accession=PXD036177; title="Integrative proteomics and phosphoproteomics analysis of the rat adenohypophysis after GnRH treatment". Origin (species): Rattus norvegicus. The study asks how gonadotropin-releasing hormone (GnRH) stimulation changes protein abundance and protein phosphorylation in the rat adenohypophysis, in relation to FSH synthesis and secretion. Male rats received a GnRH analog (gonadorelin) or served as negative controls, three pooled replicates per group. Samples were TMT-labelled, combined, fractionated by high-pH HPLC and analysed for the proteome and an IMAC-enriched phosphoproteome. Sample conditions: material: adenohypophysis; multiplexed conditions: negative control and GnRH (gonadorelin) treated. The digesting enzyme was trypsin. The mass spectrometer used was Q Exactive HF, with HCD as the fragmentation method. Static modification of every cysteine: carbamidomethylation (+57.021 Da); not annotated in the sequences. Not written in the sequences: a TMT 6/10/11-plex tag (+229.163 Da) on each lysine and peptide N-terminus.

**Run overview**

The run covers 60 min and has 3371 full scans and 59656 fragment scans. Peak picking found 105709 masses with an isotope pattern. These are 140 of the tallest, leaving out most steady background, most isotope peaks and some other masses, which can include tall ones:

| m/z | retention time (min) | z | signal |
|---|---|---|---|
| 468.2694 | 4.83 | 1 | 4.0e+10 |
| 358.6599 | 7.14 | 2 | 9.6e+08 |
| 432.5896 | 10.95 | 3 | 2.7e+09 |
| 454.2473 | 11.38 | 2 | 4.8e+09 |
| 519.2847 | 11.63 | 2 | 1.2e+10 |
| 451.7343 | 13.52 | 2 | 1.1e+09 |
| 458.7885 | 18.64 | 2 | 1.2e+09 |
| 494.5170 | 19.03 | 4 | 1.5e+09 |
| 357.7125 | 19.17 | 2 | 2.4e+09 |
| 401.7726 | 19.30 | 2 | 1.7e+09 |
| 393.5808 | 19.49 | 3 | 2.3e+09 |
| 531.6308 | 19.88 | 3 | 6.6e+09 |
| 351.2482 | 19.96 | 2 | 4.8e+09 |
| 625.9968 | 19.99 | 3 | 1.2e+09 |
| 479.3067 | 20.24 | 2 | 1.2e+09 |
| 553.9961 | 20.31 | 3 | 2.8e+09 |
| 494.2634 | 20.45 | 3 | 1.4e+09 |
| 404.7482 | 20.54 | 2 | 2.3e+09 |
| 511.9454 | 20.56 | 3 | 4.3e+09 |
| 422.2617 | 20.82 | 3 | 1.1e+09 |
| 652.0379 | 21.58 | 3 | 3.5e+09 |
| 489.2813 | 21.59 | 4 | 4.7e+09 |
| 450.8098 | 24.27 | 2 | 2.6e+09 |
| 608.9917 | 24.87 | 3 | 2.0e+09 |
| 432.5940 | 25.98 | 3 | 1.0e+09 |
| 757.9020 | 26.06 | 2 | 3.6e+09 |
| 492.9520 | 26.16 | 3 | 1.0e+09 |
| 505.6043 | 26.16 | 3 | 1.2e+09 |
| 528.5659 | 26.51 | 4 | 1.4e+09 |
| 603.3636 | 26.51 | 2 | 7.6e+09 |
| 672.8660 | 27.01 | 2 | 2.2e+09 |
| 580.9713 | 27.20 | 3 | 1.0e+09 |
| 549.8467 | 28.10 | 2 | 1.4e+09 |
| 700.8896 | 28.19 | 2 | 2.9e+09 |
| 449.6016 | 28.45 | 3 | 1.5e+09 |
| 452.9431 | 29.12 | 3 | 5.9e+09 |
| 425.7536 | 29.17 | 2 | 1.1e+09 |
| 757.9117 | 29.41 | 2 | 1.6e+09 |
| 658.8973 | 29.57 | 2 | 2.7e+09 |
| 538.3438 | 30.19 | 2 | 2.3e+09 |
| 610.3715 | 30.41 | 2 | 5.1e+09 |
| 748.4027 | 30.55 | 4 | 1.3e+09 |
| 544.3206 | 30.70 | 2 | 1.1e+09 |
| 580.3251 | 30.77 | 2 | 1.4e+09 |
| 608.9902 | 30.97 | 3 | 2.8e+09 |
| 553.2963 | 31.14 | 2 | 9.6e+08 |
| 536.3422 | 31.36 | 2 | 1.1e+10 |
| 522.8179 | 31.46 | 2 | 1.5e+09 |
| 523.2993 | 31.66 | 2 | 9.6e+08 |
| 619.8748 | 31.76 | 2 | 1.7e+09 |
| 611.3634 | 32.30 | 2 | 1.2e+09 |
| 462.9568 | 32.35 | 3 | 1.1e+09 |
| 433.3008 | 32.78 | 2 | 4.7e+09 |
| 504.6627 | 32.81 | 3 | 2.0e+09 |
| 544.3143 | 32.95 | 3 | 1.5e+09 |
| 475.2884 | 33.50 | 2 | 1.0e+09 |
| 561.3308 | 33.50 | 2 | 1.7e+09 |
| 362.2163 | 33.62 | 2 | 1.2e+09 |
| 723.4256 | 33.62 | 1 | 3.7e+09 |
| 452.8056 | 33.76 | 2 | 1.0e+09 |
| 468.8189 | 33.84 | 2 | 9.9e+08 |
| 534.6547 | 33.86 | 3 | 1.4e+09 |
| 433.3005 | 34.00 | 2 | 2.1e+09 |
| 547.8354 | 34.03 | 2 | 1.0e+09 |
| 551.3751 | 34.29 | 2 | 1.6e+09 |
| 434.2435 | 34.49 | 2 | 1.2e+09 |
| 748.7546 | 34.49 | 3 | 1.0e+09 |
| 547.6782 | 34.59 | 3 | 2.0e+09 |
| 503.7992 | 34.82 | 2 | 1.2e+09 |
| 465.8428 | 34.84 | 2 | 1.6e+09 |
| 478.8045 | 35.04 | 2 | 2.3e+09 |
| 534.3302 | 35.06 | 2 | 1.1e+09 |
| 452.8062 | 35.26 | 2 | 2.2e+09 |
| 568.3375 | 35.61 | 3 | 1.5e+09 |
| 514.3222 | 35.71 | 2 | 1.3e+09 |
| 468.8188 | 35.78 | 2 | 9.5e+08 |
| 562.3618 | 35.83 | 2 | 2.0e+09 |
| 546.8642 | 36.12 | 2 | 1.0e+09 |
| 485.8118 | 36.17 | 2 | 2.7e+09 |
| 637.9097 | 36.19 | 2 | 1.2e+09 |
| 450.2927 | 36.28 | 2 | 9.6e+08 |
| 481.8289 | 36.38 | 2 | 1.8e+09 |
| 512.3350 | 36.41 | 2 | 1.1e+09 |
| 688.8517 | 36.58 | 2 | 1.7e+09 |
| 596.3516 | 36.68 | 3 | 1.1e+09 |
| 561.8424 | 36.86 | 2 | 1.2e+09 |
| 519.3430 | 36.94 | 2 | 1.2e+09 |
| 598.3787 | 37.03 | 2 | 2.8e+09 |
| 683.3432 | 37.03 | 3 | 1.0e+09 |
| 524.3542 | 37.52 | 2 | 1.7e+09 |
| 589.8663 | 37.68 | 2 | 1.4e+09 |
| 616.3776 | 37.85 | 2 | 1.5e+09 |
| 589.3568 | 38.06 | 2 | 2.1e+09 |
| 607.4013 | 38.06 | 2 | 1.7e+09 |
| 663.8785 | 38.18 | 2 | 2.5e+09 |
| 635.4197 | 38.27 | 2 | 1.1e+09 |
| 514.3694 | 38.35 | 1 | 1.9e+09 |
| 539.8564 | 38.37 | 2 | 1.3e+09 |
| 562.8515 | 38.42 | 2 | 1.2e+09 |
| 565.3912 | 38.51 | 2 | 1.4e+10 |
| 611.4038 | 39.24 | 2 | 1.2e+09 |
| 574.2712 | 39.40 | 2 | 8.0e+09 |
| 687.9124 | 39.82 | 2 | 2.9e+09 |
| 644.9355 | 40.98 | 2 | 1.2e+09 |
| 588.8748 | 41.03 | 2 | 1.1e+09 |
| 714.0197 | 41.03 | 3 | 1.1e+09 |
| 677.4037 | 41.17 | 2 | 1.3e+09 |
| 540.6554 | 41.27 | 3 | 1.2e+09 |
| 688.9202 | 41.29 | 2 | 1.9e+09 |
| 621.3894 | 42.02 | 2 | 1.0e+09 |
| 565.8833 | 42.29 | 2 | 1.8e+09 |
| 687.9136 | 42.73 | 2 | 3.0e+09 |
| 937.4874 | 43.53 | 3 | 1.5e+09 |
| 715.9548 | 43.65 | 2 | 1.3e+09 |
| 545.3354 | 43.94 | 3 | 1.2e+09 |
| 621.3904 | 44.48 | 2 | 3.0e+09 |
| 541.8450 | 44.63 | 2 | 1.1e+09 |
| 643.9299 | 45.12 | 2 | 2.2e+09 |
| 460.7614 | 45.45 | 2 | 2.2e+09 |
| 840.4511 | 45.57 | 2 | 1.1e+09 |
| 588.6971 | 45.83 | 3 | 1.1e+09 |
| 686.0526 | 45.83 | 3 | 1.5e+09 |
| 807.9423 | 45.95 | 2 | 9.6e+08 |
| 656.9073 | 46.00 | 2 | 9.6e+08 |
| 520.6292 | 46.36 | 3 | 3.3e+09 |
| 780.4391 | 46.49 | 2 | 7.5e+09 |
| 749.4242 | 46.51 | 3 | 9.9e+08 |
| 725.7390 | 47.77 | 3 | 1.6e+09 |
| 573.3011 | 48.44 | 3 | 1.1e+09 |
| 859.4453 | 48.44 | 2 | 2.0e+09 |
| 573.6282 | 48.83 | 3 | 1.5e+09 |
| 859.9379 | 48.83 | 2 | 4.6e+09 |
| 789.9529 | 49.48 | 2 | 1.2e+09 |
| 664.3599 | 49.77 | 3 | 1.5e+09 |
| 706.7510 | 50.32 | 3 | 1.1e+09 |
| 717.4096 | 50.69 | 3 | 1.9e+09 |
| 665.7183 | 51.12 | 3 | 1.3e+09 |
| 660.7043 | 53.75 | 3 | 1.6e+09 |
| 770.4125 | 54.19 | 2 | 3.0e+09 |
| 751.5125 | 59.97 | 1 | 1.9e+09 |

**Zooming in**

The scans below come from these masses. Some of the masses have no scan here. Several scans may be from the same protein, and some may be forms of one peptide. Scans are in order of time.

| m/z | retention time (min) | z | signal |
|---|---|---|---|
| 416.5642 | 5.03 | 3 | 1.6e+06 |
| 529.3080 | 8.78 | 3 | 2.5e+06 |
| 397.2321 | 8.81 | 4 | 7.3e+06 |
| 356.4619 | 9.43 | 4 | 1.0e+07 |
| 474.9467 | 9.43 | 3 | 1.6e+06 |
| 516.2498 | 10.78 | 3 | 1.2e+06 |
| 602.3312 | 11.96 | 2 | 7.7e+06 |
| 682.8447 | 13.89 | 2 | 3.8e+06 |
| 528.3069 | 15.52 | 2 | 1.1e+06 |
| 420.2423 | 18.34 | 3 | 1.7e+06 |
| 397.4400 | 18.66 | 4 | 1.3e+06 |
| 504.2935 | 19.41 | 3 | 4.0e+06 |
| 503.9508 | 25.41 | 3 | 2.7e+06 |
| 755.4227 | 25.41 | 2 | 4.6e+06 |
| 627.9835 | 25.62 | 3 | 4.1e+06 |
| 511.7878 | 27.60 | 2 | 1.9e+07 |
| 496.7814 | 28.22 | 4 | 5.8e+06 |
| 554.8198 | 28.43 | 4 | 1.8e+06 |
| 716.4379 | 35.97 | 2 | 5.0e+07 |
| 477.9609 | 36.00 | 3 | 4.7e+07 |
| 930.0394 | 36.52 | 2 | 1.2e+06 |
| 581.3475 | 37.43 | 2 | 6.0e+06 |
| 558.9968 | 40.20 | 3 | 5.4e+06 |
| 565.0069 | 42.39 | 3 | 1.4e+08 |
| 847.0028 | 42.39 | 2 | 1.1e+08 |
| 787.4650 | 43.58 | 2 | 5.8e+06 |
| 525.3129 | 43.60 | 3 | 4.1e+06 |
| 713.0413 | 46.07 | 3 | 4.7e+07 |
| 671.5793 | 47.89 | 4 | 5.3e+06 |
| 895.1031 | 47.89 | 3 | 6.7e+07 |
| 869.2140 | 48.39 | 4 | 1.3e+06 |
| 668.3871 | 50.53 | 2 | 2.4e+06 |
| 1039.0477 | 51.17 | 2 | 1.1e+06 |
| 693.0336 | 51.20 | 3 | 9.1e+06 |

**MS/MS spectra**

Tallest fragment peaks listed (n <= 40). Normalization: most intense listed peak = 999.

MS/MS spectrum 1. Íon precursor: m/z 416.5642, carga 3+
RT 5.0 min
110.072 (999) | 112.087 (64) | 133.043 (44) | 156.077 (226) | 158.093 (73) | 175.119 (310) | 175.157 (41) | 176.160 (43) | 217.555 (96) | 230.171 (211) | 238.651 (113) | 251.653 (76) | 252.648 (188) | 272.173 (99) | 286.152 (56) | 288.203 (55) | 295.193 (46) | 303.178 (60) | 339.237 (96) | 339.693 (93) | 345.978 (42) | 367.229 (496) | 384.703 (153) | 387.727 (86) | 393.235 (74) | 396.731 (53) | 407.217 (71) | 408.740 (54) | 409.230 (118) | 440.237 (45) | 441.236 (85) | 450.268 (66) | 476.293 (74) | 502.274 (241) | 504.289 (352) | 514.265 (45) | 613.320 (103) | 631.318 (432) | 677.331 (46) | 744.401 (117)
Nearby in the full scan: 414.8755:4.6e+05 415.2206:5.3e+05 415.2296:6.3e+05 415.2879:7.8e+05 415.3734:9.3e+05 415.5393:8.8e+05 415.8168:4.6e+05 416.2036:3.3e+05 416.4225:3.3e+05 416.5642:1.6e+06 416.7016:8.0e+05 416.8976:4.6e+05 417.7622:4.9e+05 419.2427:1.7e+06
Peak assignments:
- y1, 175.119
- y2, 303.178
- y4, 502.274
- y5, 631.318
- y6, 744.401
- y7++, 441.236
- b1, 367.229
- b2, 504.289
- b2++, 252.648
- b5++, 409.230
- y1-NH3, 158.093
- y2-NH3, 286.152
- a1, 339.237
- a2, 476.293
- immonium H, 110.072
- immonium R-NH3, 112.087
- intact tag, 230.171
Rank 1: HHIEAQQR [very high, 99%]

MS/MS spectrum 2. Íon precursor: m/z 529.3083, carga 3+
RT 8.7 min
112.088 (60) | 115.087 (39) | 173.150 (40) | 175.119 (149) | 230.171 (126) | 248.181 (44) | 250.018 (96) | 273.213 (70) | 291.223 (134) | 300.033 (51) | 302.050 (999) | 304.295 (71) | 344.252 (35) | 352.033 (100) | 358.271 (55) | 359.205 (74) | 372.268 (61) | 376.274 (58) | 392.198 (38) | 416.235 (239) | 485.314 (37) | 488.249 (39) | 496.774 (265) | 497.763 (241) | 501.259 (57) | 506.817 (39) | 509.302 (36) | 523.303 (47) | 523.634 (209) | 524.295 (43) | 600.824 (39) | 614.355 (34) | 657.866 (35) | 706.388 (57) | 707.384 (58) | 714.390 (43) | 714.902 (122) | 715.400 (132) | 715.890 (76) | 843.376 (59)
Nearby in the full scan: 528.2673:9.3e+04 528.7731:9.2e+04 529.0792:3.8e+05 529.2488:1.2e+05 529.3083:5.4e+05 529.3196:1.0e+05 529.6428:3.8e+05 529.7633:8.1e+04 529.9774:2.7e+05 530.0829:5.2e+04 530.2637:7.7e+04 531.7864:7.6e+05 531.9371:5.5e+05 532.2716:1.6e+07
Peak assignments:
- y1, 175.119
- y3, 359.205
- y4, 488.249
- y7, 843.376
- y8++, 600.824
- b2++, 372.268
- b4++, 485.314
- b6++, 614.355
- b7++, 657.866
- b8++, 706.388
- a1, 358.271
- prec-H2O+++, 523.303
- prec-NH3+++, 523.634
- immonium R-NH3, 112.088
- intact tag, 230.171
Rank 1: RKPEEESPR [very high, 99%]

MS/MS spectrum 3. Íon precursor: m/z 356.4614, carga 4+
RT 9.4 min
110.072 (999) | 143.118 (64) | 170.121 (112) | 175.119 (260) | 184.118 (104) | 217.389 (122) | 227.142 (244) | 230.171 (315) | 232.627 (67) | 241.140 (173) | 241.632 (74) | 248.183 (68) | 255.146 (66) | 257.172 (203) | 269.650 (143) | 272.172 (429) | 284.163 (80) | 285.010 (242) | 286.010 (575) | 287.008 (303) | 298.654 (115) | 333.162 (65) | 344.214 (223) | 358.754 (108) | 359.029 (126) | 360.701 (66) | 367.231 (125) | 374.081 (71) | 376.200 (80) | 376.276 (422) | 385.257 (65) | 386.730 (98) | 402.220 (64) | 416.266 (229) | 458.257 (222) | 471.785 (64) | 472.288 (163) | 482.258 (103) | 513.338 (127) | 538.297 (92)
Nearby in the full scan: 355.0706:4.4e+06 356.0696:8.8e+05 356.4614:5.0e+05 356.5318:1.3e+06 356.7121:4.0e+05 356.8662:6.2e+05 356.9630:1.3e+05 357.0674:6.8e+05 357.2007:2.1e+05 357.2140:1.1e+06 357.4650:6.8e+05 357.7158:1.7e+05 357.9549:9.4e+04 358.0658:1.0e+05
Peak assignments:
- y1, 376.276
- y2, 513.338
- y2++, 257.172
- y5++, 386.730
- y7++, 471.785
- b1, 344.214
- b2++, 241.140
- b3, 538.297
- b3++, 269.650
- b2-NH3++, 232.627
- b5-H2O++, 360.701
- immonium H, 110.072
- intact tag, 230.171
Rank 1: NHGISTAHK [very high, 99%]

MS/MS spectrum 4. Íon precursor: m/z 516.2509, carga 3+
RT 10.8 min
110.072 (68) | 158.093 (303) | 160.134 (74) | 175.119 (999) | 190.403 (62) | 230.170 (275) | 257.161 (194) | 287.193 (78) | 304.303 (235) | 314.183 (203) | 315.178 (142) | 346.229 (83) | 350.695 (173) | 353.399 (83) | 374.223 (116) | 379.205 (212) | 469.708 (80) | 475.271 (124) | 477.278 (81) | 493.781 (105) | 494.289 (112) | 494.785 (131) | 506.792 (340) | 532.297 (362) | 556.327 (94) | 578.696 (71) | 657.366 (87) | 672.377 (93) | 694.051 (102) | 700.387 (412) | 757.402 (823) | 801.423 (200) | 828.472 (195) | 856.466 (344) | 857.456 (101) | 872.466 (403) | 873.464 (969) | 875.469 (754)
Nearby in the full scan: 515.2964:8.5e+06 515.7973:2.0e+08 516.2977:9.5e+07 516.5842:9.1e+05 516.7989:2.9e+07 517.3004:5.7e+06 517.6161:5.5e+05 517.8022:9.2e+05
Peak assignments: none
Rank 1: no reliable match

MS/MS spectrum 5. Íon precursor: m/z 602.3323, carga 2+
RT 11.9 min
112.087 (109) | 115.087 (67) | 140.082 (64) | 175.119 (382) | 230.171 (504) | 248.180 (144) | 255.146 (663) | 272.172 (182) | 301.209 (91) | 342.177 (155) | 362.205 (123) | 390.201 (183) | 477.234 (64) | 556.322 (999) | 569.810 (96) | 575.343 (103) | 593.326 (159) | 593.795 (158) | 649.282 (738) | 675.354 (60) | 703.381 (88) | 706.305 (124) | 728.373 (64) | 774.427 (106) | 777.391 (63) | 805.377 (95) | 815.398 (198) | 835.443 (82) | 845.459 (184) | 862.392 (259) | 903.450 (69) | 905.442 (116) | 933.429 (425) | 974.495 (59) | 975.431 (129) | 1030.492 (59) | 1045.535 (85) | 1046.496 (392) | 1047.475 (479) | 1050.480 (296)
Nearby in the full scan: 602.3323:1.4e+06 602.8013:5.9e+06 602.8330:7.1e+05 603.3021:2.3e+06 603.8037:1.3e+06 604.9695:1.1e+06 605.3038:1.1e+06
Peak assignments:
- y1, 175.119
- y7, 703.381
- y9, 903.450
- b1, 301.209
- b5, 675.354
- b6, 774.427
- b7, 845.459
- y3-NH3, 342.177
- y8-NH3, 815.398
- prec-H2O++, 593.326
- immonium R-NH3, 112.087
- intact tag, 230.171
Rank 1: AAESSVAPSR [very high, 98%]
Likely also present: CSGDGVGAPR [z=2] - y2 272.172, b2 477.234, y6 556.322, b4 649.282, b5 706.305, y8 728.373, b6 805.377, b7 862.392, b8 933.429, b9 1030.492

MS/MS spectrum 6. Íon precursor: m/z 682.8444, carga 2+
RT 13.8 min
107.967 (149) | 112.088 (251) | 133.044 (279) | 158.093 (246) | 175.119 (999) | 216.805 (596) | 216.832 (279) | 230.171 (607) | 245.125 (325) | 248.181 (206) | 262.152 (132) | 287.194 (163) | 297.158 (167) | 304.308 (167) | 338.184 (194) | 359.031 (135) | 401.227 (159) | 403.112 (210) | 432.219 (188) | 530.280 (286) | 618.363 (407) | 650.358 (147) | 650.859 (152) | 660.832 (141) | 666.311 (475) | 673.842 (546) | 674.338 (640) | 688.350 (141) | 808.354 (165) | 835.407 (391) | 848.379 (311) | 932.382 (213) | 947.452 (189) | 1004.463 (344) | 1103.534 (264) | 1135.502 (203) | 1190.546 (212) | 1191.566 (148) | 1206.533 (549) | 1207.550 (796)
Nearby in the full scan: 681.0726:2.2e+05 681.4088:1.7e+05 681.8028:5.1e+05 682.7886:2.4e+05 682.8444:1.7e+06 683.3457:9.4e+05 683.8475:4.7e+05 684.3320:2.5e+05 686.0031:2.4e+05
Peak assignments:
- y1, 175.119
- y2, 262.152
- y8, 835.407
- b1, 287.194
- b3, 530.280
- b5, 688.350
- b6, 848.379
- b7, 947.452
- b8, 1004.463
- b9, 1103.534
- b10, 1190.546
- y1-NH3, 158.093
- y2-NH3, 245.125
- prec-H2O++, 673.842
- prec-NH3++, 674.338
- immonium R-NH3, 112.088
- immonium C(cam), 133.044
- intact tag, 230.171
Rank 1: GNEGTCVGVSR [very high, 99%]

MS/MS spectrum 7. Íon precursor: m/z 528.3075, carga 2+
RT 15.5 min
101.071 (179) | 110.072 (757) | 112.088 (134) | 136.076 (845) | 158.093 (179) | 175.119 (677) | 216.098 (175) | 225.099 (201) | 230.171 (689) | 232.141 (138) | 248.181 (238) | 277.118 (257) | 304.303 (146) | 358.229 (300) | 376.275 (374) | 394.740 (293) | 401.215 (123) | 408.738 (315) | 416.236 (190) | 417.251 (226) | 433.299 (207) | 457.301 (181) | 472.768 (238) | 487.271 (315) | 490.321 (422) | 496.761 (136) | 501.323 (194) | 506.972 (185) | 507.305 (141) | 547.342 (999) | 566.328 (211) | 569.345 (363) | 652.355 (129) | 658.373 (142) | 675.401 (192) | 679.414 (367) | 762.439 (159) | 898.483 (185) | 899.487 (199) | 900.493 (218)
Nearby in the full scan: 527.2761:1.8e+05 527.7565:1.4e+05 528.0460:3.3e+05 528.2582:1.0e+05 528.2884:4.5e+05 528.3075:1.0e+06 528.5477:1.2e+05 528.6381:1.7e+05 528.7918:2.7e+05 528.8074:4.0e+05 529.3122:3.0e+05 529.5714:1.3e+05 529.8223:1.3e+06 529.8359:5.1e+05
Peak assignments:
- y1, 175.119
- y5, 569.345
- b1, 358.229
- b2, 487.271
- y1-NH3, 158.093
- immonium Q, 101.071
- immonium R-NH3, 112.088
- intact tag, 230.171
Rank 1: QEPPISR [moderate, 80%]

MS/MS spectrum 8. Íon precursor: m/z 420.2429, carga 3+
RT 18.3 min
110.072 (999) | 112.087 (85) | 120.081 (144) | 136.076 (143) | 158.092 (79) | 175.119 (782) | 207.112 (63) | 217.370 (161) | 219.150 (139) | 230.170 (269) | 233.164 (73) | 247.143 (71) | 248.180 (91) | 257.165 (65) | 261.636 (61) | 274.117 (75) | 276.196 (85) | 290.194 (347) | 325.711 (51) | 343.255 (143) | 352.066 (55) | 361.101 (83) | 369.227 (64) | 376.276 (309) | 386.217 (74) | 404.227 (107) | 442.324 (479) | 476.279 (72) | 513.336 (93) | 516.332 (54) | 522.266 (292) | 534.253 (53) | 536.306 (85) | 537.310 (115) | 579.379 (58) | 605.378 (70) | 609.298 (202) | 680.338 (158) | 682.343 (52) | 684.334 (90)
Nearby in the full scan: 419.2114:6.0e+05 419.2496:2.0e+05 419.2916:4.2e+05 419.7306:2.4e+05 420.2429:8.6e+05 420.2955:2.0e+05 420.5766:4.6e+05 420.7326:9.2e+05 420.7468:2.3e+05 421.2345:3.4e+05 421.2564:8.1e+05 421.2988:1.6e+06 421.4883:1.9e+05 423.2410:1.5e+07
Peak assignments:
- y1, 175.119
- y4, 522.266
- y4++, 261.636
- y5, 609.298
- y6, 680.338
- b1, 343.255
- b2, 442.324
- b3, 579.379
- b3++, 290.194
- b4++, 325.711
- b5++, 369.227
- y1-NH3, 158.092
- immonium H, 110.072
- immonium R-NH3, 112.087
- immonium Y, 136.076
- intact tag, 230.170
Rank 1: LVHASPSYR [very high, 99%]

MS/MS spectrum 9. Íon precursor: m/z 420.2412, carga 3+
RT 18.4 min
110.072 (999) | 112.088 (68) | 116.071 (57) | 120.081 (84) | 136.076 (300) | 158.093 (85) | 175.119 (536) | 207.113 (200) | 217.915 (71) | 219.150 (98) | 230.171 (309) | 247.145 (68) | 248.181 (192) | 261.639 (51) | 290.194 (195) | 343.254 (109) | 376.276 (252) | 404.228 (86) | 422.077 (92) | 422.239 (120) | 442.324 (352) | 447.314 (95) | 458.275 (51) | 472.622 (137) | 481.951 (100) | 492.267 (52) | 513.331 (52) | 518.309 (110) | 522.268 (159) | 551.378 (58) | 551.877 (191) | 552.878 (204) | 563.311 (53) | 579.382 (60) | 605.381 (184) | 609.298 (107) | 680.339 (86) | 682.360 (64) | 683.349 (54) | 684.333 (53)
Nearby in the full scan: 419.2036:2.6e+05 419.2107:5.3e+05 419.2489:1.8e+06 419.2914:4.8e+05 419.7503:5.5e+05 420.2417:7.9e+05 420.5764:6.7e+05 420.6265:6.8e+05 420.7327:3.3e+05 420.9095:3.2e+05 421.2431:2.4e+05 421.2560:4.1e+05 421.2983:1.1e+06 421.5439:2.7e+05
The same precursor as scan 8 and at about the same time. Recurring here: that scan's b2, b3, b3++, y1, y4, y4++, y5 and y6.
Peak assignments:
- y1, 175.119
- y4, 522.268
- y4++, 261.639
- y5, 609.298
- y6, 680.339
- b1, 343.254
- b2, 442.324
- b3, 579.382
- b3++, 290.194
- y1-NH3, 158.093
- immonium H, 110.072
- immonium R-NH3, 112.088
- immonium Y, 136.076
- intact tag, 230.171
Rank 1: LVHASPSYR [very high, 99%]

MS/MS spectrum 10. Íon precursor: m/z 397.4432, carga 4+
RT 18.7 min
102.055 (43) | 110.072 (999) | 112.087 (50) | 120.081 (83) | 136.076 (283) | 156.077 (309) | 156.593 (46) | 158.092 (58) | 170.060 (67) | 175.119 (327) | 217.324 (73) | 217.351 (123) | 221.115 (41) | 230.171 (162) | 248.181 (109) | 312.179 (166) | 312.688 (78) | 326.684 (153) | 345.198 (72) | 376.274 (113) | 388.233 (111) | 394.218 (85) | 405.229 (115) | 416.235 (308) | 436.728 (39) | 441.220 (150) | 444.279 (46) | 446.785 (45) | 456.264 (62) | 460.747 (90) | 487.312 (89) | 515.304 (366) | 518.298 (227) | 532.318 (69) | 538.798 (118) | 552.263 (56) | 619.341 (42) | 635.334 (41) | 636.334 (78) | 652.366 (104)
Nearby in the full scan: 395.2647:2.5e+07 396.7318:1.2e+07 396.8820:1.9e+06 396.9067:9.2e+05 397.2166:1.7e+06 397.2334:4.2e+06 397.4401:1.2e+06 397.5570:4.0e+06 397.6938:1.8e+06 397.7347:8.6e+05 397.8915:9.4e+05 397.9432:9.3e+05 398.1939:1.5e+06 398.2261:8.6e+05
Peak assignments: none
Rank 1: none found

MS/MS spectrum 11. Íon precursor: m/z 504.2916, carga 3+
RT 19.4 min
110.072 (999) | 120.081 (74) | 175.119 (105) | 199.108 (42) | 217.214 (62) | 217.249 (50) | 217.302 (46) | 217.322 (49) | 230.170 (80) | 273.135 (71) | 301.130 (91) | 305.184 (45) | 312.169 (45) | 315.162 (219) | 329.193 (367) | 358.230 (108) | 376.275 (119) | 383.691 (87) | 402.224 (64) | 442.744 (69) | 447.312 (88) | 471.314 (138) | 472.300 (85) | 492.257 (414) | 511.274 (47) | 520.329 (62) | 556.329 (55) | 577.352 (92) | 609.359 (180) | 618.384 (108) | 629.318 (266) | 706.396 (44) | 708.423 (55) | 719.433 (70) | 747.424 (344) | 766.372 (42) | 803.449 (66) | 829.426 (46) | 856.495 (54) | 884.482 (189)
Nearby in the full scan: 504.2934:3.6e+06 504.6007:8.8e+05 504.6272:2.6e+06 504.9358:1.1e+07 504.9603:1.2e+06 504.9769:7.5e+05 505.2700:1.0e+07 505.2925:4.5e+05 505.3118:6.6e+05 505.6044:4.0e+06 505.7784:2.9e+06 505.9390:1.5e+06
Peak assignments:
- y1, 376.275
- y3, 577.352
- y4, 706.396
- y5, 803.449
- y5++, 402.224
- b2, 472.300
- b3, 609.359
- b3++, 305.184
- b4, 708.423
- immonium H, 110.072
- intact tag, 230.170
Rank 1: IEHVPENSK [very high, 99%]
Likely also present: QIFEHHYPGR [z=3] - y1 175.119, y3 329.193, b2 471.314, y4 492.257, b3 618.384, y5 629.318, b4 747.424, y6 766.372, b5 884.482

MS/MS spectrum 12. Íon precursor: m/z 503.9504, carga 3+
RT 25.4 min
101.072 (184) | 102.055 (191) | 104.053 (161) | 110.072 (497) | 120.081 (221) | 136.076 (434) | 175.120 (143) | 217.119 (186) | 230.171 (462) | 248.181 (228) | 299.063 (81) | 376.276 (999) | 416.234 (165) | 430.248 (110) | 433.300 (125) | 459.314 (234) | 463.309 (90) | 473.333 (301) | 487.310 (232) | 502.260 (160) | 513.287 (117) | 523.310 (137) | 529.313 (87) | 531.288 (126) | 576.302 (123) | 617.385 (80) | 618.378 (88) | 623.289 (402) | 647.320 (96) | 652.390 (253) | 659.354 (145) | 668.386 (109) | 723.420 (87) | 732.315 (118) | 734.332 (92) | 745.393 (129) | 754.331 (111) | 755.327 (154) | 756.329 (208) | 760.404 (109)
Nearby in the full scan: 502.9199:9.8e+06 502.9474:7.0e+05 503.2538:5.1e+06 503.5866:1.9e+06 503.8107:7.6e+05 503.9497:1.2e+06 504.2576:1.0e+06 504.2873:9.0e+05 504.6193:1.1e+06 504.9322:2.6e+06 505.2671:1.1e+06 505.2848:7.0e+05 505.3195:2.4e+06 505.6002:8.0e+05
Peak assignments:
- y1, 376.276
- y3, 652.390
- y4, 723.420
- b2, 430.248
- b3, 531.288
- b4, 659.354
- y2-H2O, 487.310
- b3-H2O, 513.287
- immonium Q, 101.072
- immonium E, 102.055
- immonium F, 120.081
- intact tag, 230.171
Rank 1: EATQQAFEK [very high, 99%]

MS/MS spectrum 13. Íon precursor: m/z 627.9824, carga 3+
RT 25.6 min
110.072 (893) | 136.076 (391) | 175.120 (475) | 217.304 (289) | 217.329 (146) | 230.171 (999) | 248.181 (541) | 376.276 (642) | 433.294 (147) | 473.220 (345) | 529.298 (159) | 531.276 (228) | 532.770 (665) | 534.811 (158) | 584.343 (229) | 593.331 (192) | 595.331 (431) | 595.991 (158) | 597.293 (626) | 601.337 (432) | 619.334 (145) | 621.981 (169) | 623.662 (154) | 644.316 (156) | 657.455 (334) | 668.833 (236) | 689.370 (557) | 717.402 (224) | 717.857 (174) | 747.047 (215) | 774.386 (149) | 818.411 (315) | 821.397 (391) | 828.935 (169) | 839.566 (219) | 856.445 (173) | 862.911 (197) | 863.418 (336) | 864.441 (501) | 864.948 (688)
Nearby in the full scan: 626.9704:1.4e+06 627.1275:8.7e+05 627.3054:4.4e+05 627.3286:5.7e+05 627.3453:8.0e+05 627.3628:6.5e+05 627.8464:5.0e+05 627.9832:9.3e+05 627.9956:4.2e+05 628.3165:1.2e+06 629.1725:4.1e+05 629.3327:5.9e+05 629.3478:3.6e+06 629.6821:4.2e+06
Peak assignments:
- y1, 175.120
- y6, 821.397
- y8++, 532.770
- y9++, 597.293
- b5, 689.370
- b6, 818.411
- b8++, 531.276
- b10++, 644.316
- b11++, 717.857
- prec-H2O+++, 621.981
- intact tag, 230.171
Rank 1: SASVDESRPEFICR [very high, 99%]

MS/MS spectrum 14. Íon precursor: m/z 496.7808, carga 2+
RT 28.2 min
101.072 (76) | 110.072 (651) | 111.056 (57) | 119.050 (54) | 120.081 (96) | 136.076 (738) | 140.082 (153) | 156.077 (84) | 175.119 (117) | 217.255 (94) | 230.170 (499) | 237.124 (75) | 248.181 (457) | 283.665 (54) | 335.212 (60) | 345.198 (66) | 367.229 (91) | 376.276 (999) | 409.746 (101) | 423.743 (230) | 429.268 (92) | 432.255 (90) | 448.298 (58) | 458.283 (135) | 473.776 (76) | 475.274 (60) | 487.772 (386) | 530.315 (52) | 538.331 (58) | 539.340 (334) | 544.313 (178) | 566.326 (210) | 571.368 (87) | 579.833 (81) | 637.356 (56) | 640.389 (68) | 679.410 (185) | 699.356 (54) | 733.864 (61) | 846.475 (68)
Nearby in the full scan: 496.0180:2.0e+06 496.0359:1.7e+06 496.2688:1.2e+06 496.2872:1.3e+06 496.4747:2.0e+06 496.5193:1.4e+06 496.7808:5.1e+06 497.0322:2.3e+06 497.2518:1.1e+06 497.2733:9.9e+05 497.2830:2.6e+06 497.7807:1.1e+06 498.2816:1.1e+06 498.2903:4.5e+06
Peak assignments: none
Rank 1: not identified

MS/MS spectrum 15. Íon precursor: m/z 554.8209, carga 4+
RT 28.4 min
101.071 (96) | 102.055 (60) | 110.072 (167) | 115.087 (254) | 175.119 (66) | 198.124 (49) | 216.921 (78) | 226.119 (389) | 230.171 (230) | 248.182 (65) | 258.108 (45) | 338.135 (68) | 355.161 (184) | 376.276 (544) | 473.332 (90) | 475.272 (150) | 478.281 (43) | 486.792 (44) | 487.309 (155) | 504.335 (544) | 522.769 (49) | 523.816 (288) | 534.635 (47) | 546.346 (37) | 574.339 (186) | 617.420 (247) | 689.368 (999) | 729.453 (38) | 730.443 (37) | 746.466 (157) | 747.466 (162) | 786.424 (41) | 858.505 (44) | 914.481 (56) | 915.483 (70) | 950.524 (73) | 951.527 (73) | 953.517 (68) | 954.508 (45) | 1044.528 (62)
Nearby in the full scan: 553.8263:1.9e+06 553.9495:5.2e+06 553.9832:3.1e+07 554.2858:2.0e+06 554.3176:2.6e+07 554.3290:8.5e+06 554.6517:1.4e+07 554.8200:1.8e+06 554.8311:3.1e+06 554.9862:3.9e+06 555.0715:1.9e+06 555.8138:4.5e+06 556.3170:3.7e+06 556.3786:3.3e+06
Peak assignments: none
Rank 1: no reliable match

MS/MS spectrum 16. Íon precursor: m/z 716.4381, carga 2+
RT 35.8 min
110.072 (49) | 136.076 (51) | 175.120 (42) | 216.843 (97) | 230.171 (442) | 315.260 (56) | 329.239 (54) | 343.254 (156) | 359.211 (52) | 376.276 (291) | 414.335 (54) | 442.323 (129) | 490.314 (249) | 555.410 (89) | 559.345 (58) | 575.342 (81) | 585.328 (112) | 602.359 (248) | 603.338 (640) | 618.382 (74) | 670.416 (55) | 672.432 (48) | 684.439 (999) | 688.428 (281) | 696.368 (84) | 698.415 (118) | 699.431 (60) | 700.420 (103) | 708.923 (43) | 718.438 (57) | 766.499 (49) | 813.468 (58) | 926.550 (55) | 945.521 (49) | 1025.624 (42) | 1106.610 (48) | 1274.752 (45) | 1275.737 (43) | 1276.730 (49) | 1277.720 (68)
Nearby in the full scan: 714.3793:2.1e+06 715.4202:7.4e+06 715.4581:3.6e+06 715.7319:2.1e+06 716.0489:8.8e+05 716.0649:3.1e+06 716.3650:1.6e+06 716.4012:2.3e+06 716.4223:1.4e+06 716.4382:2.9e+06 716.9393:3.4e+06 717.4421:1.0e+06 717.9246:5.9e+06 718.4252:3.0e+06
Peak assignments:
- y1, 376.276
- b1, 343.254
- b2, 442.323
- b3, 555.410
- y6-CH4SO, 926.550
- y7-CH4SO, 1025.624
- b4-H2O, 684.439
- b5-CH4SO, 766.499
- b5-NH3, 813.468
- a1, 315.260
- a2, 414.335
- intact tag, 230.171
Rank 1: LVLM[Oxidation]QPEK [moderate, 70%]

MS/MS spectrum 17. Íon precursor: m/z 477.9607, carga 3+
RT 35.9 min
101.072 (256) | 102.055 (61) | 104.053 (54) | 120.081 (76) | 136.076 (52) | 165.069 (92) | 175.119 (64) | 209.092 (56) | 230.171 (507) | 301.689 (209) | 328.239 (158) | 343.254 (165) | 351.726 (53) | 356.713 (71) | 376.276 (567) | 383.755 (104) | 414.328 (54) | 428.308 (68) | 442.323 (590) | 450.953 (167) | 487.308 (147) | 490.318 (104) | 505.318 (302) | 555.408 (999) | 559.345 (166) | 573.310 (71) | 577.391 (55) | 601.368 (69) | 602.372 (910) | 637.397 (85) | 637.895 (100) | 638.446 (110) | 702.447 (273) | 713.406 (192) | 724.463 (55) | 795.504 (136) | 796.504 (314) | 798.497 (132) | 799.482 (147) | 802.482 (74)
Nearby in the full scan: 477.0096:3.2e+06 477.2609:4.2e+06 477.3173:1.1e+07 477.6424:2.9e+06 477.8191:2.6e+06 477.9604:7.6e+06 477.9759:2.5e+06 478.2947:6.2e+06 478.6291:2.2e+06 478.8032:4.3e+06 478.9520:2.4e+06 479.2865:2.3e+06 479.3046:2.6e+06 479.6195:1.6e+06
Peak assignments:
- y1, 376.276
- y2, 505.318
- y3, 602.372
- y3++, 301.689
- b1, 343.254
- b2, 442.323
- b3, 555.408
- b4, 702.447
- y2-H2O, 487.308
- y4-NH3, 713.406
- y4-H2O++, 356.713
- b4-CH4SO, 638.446
- a2, 414.328
- immonium Q, 101.072
- immonium E, 102.055
- immonium M, 104.053
- intact tag, 230.171
Rank 1: LVLM[Oxidation]QPEK [very high, 99%]

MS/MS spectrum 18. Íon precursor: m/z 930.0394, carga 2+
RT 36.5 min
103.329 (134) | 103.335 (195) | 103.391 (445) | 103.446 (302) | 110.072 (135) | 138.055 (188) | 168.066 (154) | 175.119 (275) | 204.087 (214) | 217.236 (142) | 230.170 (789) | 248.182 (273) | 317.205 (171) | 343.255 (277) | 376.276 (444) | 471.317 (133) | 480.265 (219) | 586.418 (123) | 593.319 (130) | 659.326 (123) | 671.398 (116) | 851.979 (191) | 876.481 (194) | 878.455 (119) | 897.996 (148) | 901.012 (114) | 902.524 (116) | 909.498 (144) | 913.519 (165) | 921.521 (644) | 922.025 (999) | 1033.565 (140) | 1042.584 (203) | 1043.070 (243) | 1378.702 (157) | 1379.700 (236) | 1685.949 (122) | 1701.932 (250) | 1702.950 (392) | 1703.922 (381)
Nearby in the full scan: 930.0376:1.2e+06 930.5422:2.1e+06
Peak assignments:
- y1, 175.119
- y6, 1033.565
- b1, 343.255
- b2, 471.317
- prec-NH3++, 921.521
- intact tag, 230.170
- prec-NH3++ isotope, 922.025
Rank 1: LQLLEEENKER [high, 90%]

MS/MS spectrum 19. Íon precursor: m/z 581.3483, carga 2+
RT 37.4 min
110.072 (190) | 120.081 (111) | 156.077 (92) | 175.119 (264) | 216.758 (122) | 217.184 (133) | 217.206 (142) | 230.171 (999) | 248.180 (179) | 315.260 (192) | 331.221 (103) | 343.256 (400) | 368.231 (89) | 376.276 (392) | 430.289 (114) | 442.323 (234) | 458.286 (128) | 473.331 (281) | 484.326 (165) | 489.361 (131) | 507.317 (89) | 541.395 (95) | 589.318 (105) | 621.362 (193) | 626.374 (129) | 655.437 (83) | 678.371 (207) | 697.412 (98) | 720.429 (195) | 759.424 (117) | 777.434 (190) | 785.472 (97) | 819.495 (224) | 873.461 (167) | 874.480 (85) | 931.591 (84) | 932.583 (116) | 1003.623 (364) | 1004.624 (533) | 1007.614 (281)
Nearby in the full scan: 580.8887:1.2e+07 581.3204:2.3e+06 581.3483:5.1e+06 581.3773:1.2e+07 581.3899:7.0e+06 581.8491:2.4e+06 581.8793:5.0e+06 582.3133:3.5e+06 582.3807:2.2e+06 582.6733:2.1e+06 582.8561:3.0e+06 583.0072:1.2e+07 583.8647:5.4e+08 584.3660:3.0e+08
Peak assignments:
- y1, 175.119
- y4, 484.326
- b4, 678.371
- b5, 777.434
- b6, 874.480
- y3-NH3, 368.231
- b5-H2O, 759.424
- immonium F, 120.081
- intact tag, 230.171
Rank 1: FTAEVPIR [high, 95%]

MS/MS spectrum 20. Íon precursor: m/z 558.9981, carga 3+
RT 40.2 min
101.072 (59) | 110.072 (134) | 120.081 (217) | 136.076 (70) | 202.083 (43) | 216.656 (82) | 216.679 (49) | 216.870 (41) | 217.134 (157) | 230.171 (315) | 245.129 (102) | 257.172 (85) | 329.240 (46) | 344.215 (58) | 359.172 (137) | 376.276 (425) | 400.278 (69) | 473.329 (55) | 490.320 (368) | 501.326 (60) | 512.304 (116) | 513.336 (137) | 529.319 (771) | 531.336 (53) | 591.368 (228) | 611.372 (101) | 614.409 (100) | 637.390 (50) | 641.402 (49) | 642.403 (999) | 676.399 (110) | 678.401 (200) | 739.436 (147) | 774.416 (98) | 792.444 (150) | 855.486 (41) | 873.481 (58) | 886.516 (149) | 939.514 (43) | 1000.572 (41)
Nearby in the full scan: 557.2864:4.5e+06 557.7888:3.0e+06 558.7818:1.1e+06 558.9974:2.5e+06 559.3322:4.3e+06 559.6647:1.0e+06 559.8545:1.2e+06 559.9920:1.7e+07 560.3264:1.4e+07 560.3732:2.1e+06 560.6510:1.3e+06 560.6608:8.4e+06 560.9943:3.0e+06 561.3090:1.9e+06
Peak assignments:
- y1, 376.276
- y2, 513.336
- y2++, 257.172
- y3, 676.399
- b1, 344.215
- b3, 512.304
- b4, 611.372
- b5, 739.436
- immonium Q, 101.072
- immonium H, 110.072
- immonium F, 120.081
- immonium Y, 136.076
- intact tag, 230.171
Rank 1: NPAVQFLYHK [very high, 99%]
Likely also present: VAEIPFNSTNK [z=3] - b2 400.278, y2 490.320, b3 529.319, y3 591.368, b4 642.403, y4 678.401, y5 792.444, y6 939.514, b7 1000.572

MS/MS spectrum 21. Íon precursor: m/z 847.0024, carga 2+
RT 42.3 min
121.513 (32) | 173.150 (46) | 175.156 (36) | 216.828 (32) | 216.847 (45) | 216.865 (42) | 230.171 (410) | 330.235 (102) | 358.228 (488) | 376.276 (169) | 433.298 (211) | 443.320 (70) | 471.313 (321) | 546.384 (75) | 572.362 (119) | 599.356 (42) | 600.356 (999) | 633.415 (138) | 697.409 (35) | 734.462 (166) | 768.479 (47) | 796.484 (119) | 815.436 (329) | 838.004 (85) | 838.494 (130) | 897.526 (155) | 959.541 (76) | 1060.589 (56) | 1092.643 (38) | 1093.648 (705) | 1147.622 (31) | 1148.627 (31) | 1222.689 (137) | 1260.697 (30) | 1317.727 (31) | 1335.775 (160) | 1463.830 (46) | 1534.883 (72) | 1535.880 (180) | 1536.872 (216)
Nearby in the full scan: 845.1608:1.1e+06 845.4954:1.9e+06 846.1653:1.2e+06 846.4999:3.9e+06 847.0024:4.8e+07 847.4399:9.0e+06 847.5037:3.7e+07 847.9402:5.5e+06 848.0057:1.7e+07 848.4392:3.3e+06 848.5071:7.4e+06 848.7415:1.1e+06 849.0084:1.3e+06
Peak assignments:
- y1, 376.276
- y2, 433.298
- y3, 546.384
- y4, 633.415
- y5, 734.462
- y6, 897.526
- y8, 1093.648
- y9, 1222.689
- y10, 1335.775
- b1, 358.228
- b2, 471.313
- b3, 600.356
- b4, 697.409
- b5, 796.484
- b6, 959.541
- b7, 1060.589
- b8, 1147.622
- b9, 1260.697
- b10, 1317.727
- a1, 330.235
- a2, 443.320
- a3, 572.362
- a5, 768.479
- prec-H2O++, 838.004
- prec-NH3++, 838.494
- intact tag, 230.171
- b8 isotope, 1148.627
Rank 1: QLEPVYTSLGK [very high, 99%]

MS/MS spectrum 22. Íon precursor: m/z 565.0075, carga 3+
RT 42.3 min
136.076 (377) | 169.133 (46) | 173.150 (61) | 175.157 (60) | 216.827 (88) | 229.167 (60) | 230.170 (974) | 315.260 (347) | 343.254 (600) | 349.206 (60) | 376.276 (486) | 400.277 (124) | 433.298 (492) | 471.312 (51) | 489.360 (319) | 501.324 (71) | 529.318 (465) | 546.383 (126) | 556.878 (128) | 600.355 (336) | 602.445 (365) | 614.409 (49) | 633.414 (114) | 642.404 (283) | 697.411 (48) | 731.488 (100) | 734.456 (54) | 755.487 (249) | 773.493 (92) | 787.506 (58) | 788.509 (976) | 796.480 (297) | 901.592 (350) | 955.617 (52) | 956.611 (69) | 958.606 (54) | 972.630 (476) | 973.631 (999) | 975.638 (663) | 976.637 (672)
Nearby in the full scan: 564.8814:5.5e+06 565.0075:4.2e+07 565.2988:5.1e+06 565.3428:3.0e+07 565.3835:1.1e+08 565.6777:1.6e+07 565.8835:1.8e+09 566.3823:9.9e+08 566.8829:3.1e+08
Same neutral mass as scan 21, in a different charge state and at about the same time. Shared peaks include that scan's b3, b4, b5, y1, y2, y3, y4 and y5.
Peak assignments:
- y1, 376.276
- y2, 433.298
- y3, 546.383
- y4, 633.414
- y5, 734.456
- b2, 471.312
- b3, 600.355
- b4, 697.411
- b5, 796.480
- immonium Y, 136.076
- intact tag, 230.170
Rank 1: QLEPVYTSLGK [high, 85%]

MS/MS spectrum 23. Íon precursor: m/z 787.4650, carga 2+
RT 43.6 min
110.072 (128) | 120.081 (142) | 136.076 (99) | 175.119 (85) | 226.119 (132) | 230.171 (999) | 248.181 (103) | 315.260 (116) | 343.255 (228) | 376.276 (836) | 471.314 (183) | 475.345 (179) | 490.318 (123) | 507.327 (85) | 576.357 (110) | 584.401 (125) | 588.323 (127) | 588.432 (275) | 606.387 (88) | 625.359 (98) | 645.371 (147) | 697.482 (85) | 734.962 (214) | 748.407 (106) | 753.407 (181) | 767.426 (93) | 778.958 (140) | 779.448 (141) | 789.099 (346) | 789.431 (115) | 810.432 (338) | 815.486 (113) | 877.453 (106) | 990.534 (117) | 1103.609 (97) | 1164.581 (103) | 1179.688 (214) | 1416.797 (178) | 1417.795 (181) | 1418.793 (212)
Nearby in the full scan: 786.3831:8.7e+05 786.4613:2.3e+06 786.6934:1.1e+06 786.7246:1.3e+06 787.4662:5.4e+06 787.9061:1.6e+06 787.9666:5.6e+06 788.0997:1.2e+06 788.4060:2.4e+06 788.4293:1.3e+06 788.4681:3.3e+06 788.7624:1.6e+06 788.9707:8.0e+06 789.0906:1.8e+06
Relative to scan 18, the neutral mass is about 285.15 Da lighter. Recurring here: scan 18's b1 and b2. Shifted by that mass: that scan's y6 to 748.407 (y4 here).
Peak assignments:
- y1, 376.276
- y2, 490.318
- y4, 748.407
- y5, 877.453
- y6, 990.534
- y7, 1103.609
- b1, 343.255
- b2, 471.314
- b3, 584.401
- b4, 697.482
- a1, 315.260
- prec-NH3++, 778.958
- intact tag, 230.171
Rank 1: LQLLEEENK [very high, 99%]

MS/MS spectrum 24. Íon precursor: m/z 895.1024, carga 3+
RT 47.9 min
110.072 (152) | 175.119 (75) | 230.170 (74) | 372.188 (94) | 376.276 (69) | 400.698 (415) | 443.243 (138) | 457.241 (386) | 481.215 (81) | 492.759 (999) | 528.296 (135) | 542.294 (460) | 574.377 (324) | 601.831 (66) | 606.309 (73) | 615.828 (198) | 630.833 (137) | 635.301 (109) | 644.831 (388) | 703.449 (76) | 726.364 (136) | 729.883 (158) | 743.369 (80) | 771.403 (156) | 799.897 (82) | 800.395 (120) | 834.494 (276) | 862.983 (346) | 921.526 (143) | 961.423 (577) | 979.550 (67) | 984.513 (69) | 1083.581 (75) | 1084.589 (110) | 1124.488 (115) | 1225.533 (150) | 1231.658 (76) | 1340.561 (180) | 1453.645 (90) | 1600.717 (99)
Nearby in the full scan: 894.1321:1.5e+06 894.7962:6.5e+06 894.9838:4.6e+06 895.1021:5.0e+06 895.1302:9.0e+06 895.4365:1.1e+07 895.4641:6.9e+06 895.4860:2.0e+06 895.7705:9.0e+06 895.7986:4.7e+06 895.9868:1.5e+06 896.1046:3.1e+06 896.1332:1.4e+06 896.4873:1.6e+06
Peak assignments:
- y1, 175.119
- y5, 635.301
- y8, 961.423
- y8++, 481.215
- y9, 1124.488
- y10, 1225.533
- y11, 1340.561
- y12, 1453.645
- y13, 1600.717
- b3, 606.309
- b4, 743.369
- b4++, 372.188
- b5, 800.395
- b5++, 400.698
- b6++, 457.241
- b7, 984.513
- b7++, 492.759
- b8, 1083.581
- b8++, 542.294
- b9++, 615.828
- b11++, 729.883
- b12-H2O++, 771.403
- immonium H, 110.072
- intact tag, 230.170
Rank 1: DNFHGLAVFLDTYPNDETTER [very high, 99%]

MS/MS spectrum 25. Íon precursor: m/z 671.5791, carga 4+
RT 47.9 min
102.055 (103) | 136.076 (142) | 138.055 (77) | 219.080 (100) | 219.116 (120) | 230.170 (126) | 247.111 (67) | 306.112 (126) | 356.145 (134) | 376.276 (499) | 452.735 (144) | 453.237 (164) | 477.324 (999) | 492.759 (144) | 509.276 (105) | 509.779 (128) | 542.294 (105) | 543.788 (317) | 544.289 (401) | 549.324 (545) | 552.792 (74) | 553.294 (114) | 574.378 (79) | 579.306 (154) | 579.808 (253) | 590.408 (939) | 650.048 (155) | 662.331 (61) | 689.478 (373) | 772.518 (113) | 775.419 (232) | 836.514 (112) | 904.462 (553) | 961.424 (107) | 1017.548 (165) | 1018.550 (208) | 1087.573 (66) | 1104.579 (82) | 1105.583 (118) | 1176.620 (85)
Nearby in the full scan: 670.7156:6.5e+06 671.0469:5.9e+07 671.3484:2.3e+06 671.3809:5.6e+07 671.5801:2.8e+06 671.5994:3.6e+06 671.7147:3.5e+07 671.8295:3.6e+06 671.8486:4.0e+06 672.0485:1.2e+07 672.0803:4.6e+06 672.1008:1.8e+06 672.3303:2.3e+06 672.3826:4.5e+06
The same neutral mass as scan 24, at another charge and at about the same time. Recurring here: scan 24's b7++, b8++ and y8.
Peak assignments:
- y8, 961.424
- b7++, 492.759
- b8++, 542.294
- immonium E, 102.055
- immonium Y, 136.076
- intact tag, 230.170
Rank 1: DNFHGLAVFLDTYPNDETTER [low, 60%]

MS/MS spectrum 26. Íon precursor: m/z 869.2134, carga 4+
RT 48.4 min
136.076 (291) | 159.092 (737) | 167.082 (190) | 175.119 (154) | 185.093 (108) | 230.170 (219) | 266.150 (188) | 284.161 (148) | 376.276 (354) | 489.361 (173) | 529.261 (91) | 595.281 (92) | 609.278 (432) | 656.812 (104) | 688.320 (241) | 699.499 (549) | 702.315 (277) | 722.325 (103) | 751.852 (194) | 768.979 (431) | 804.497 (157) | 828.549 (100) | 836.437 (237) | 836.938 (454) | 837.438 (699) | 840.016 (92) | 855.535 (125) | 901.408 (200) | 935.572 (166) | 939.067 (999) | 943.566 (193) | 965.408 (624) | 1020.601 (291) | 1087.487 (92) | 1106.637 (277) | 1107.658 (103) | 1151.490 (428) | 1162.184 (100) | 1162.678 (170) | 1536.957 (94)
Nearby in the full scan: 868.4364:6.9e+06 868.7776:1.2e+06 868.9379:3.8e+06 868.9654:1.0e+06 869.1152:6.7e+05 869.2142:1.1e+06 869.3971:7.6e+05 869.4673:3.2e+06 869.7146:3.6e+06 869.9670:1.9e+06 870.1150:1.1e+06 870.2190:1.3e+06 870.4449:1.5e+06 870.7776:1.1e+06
Peak assignments:
- y1, 175.119
- y9, 935.572
- y12, 1536.957
- y12++, 768.979
- y13++, 804.497
- y14++, 840.016
- y16++, 939.067
- y17++, 1020.601
- y20++, 1162.184
- b4, 722.325
- b6, 965.408
- b7, 1151.490
- b6-CH4SO, 901.408
- b7-CH4SO, 1087.487
- PS-H2O internal, 167.082
- PS internal, 185.093
- PSV-H2O internal, 266.150
- PSV internal, 284.161
- immonium Y, 136.076
- immonium W, 159.092
- intact tag, 230.170
- y20++ isotope, 1162.678
Rank 1: M[Oxidation]ETDQDWPSVYPTAAPFKPSAVPLPVR [high, 90%]

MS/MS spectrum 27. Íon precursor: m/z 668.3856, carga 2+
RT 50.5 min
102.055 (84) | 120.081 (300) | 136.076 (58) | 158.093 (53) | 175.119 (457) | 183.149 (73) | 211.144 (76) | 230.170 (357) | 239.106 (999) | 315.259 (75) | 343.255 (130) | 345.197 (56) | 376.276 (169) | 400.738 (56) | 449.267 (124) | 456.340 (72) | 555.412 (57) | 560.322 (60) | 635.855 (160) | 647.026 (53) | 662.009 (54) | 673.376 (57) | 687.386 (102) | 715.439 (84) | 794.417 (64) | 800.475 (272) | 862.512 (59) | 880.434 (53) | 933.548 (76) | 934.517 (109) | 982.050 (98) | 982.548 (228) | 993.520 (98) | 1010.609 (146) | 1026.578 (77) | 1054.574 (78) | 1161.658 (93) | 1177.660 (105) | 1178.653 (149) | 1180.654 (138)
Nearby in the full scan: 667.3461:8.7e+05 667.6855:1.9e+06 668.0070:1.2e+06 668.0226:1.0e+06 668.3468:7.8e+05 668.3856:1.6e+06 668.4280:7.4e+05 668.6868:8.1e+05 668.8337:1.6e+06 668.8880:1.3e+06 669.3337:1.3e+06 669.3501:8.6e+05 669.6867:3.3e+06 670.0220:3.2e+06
Peak assignments:
- y1, 175.119
- y7, 880.434
- y8, 993.520
- b1, 343.255
- b2, 456.340
- b4, 715.439
- b5, 862.512
- b6, 933.548
- b8, 1161.658
- y1-NH3, 158.093
- a1, 315.259
- immonium F, 120.081
- intact tag, 230.170
Rank 1: LLCVFALDR [very high, 99%]

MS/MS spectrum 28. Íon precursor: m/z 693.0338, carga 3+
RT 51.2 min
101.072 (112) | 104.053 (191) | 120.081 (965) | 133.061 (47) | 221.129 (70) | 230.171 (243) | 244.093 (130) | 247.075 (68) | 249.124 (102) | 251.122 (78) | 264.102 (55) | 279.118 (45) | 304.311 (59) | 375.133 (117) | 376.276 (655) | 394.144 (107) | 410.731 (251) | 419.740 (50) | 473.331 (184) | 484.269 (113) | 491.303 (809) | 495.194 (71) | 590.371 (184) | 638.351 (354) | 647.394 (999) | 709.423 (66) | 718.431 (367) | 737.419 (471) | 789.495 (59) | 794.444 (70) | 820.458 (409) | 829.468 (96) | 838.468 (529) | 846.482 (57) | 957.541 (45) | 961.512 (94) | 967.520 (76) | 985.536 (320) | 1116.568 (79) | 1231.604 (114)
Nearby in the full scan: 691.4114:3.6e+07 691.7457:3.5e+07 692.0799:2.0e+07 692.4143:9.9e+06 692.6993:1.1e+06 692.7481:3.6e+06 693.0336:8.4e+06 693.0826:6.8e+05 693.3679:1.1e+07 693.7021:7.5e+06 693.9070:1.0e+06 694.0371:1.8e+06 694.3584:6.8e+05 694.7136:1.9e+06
Peak assignments:
- y1, 376.276
- y2, 491.303
- y3, 590.371
- y4, 647.394
- y5, 718.431
- y6, 846.482
- y7, 961.512
- b4, 638.351
- b5, 737.419
- b6, 838.468
- b7, 985.536
- b8, 1116.568
- b9, 1231.604
- y6-NH3, 829.468
- b6-H2O, 820.458
- b7-H2O, 967.520
- a5, 709.423
- a7, 957.541
- TF-CO internal, 221.129
- DQ internal, 244.093
- MD internal, 247.075
- TF internal, 249.124
- FM-CO internal, 251.122
- FM internal, 279.118
- MDQ internal, 375.133
- FMD internal, 394.144
- TFMD internal, 495.194
- immonium Q, 101.072
- immonium M, 104.053
- immonium F, 120.081
- intact tag, 230.171
Rank 1: GFGFVTFMDQAGVDK [very high, 99%]

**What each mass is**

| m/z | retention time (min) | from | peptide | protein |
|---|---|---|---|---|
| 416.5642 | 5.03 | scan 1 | HHIEAQQR | Herc1 |
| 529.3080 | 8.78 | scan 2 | RKPEEESPR | Nasp |
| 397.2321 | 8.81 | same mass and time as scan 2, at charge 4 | RKPEEESPR | Nasp |
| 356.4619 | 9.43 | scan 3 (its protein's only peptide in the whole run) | NHGISTAHK | Low molecular weight phosphotyrosine protein phosphatase (A0ABK0LKL1) (rests on one peptide) |
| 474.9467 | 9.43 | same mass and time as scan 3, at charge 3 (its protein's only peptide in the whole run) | NHGISTAHK | Low molecular weight phosphotyrosine protein phosphatase (A0ABK0LKL1) (rests on one peptide) |
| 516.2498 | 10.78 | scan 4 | unknown | - |
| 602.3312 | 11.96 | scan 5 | AAESSVAPSR | Mrps35 |
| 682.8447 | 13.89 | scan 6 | GNEGTCVGVSR | Herc1 |
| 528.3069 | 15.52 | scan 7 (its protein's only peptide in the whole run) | QEPPISR (uncertain) | Als2, if the peptide is right (rests on one peptide) |
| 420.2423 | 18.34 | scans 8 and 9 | LVHASPSYR | Herc1 |
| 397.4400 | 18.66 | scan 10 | unknown | - |
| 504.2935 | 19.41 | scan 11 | IEHVPENSK | Atg2b |
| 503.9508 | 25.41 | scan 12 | EATQQAFEK | Ltn1 |
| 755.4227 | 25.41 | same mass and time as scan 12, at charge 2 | EATQQAFEK | Ltn1 |
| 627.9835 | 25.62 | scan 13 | SASVDESRPEFICR | Atg2b |
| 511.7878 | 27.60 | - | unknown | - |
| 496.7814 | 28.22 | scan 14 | unknown | - |
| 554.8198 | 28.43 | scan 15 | unknown | - |
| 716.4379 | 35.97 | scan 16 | LVLM[Oxidation]QPEK (uncertain) | Pdia4, if the peptide is right |
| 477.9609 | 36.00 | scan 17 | LVLM[Oxidation]QPEK | Pdia4 |
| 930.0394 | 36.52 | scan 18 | LQLLEEENKER | Mff |
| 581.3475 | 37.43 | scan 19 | FTAEVPIR | Atg2b |
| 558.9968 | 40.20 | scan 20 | NPAVQFLYHK | Ltn1 |
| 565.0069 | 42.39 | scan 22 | QLEPVYTSLGK | Pdia4 |
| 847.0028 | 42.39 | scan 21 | QLEPVYTSLGK | Pdia4 |
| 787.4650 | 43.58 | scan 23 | LQLLEEENK | Mff |
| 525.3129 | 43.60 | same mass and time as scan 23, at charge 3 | LQLLEEENK | Mff |
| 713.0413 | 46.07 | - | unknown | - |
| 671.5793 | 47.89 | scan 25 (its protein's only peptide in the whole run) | DNFHGLAVFLDTYPNDETTER (uncertain) | Lman2, if the peptide is right (rests on one peptide) |
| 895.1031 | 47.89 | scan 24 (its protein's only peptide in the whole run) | DNFHGLAVFLDTYPNDETTER | Lman2 (rests on one peptide) |
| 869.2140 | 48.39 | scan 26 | M[Oxidation]ETDQDWPSVYPTAAPFKPSAVPLPVR | Mrps35 |
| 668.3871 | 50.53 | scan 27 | LLCVFALDR | Btaf1 |
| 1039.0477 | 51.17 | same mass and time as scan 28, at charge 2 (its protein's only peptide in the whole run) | GFGFVTFMDQAGVDK | Msi1 (rests on one peptide) |
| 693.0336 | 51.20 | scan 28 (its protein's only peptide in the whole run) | GFGFVTFMDQAGVDK | Msi1 (rests on one peptide) |

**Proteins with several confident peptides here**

- Scans 1, 6, 8 and 9: 3 peptides of HECT and RLD domain containing E3 ubiquitin protein ligase family member 1 (Herc1, A0A0G2JTT6). These scans cover residues 1498-1506, 1745-1752 and 2082-2092 of its 4869 residues.
- Scans 5 and 26: 2 peptides of Mitochondrial ribosomal protein S35 (Mrps35, A0ABK0LF84). These scans cover residues 57-83 and 268-277 of its 351 residues.
- Scans 11, 13 and 19: 3 peptides of Autophagy related 2B (Atg2b, F1MAF8). These scans cover residues 175-183, 494-507 and 1811-1818 of its 2076 residues.
- Scans 12 and 20: 2 peptides of E3 ubiquitin-protein ligase listerin (Ltn1, F1M9Q3). These scans cover residues 154-162 and 688-697 of its 1798 residues.
- Scans 17, 21 and 22: 2 peptides of Protein disulfide-isomerase A4 (Pdia4, P38659). These scans cover residues 353-360 and 558-568 of its 643 residues. Scan 16 may belong here too.
- Scans 18 and 23: 2 peptides of Mitochondrial fission factor (Mff, A0A0G2K2M2). These scans cover residues 318-328 of its 353 residues.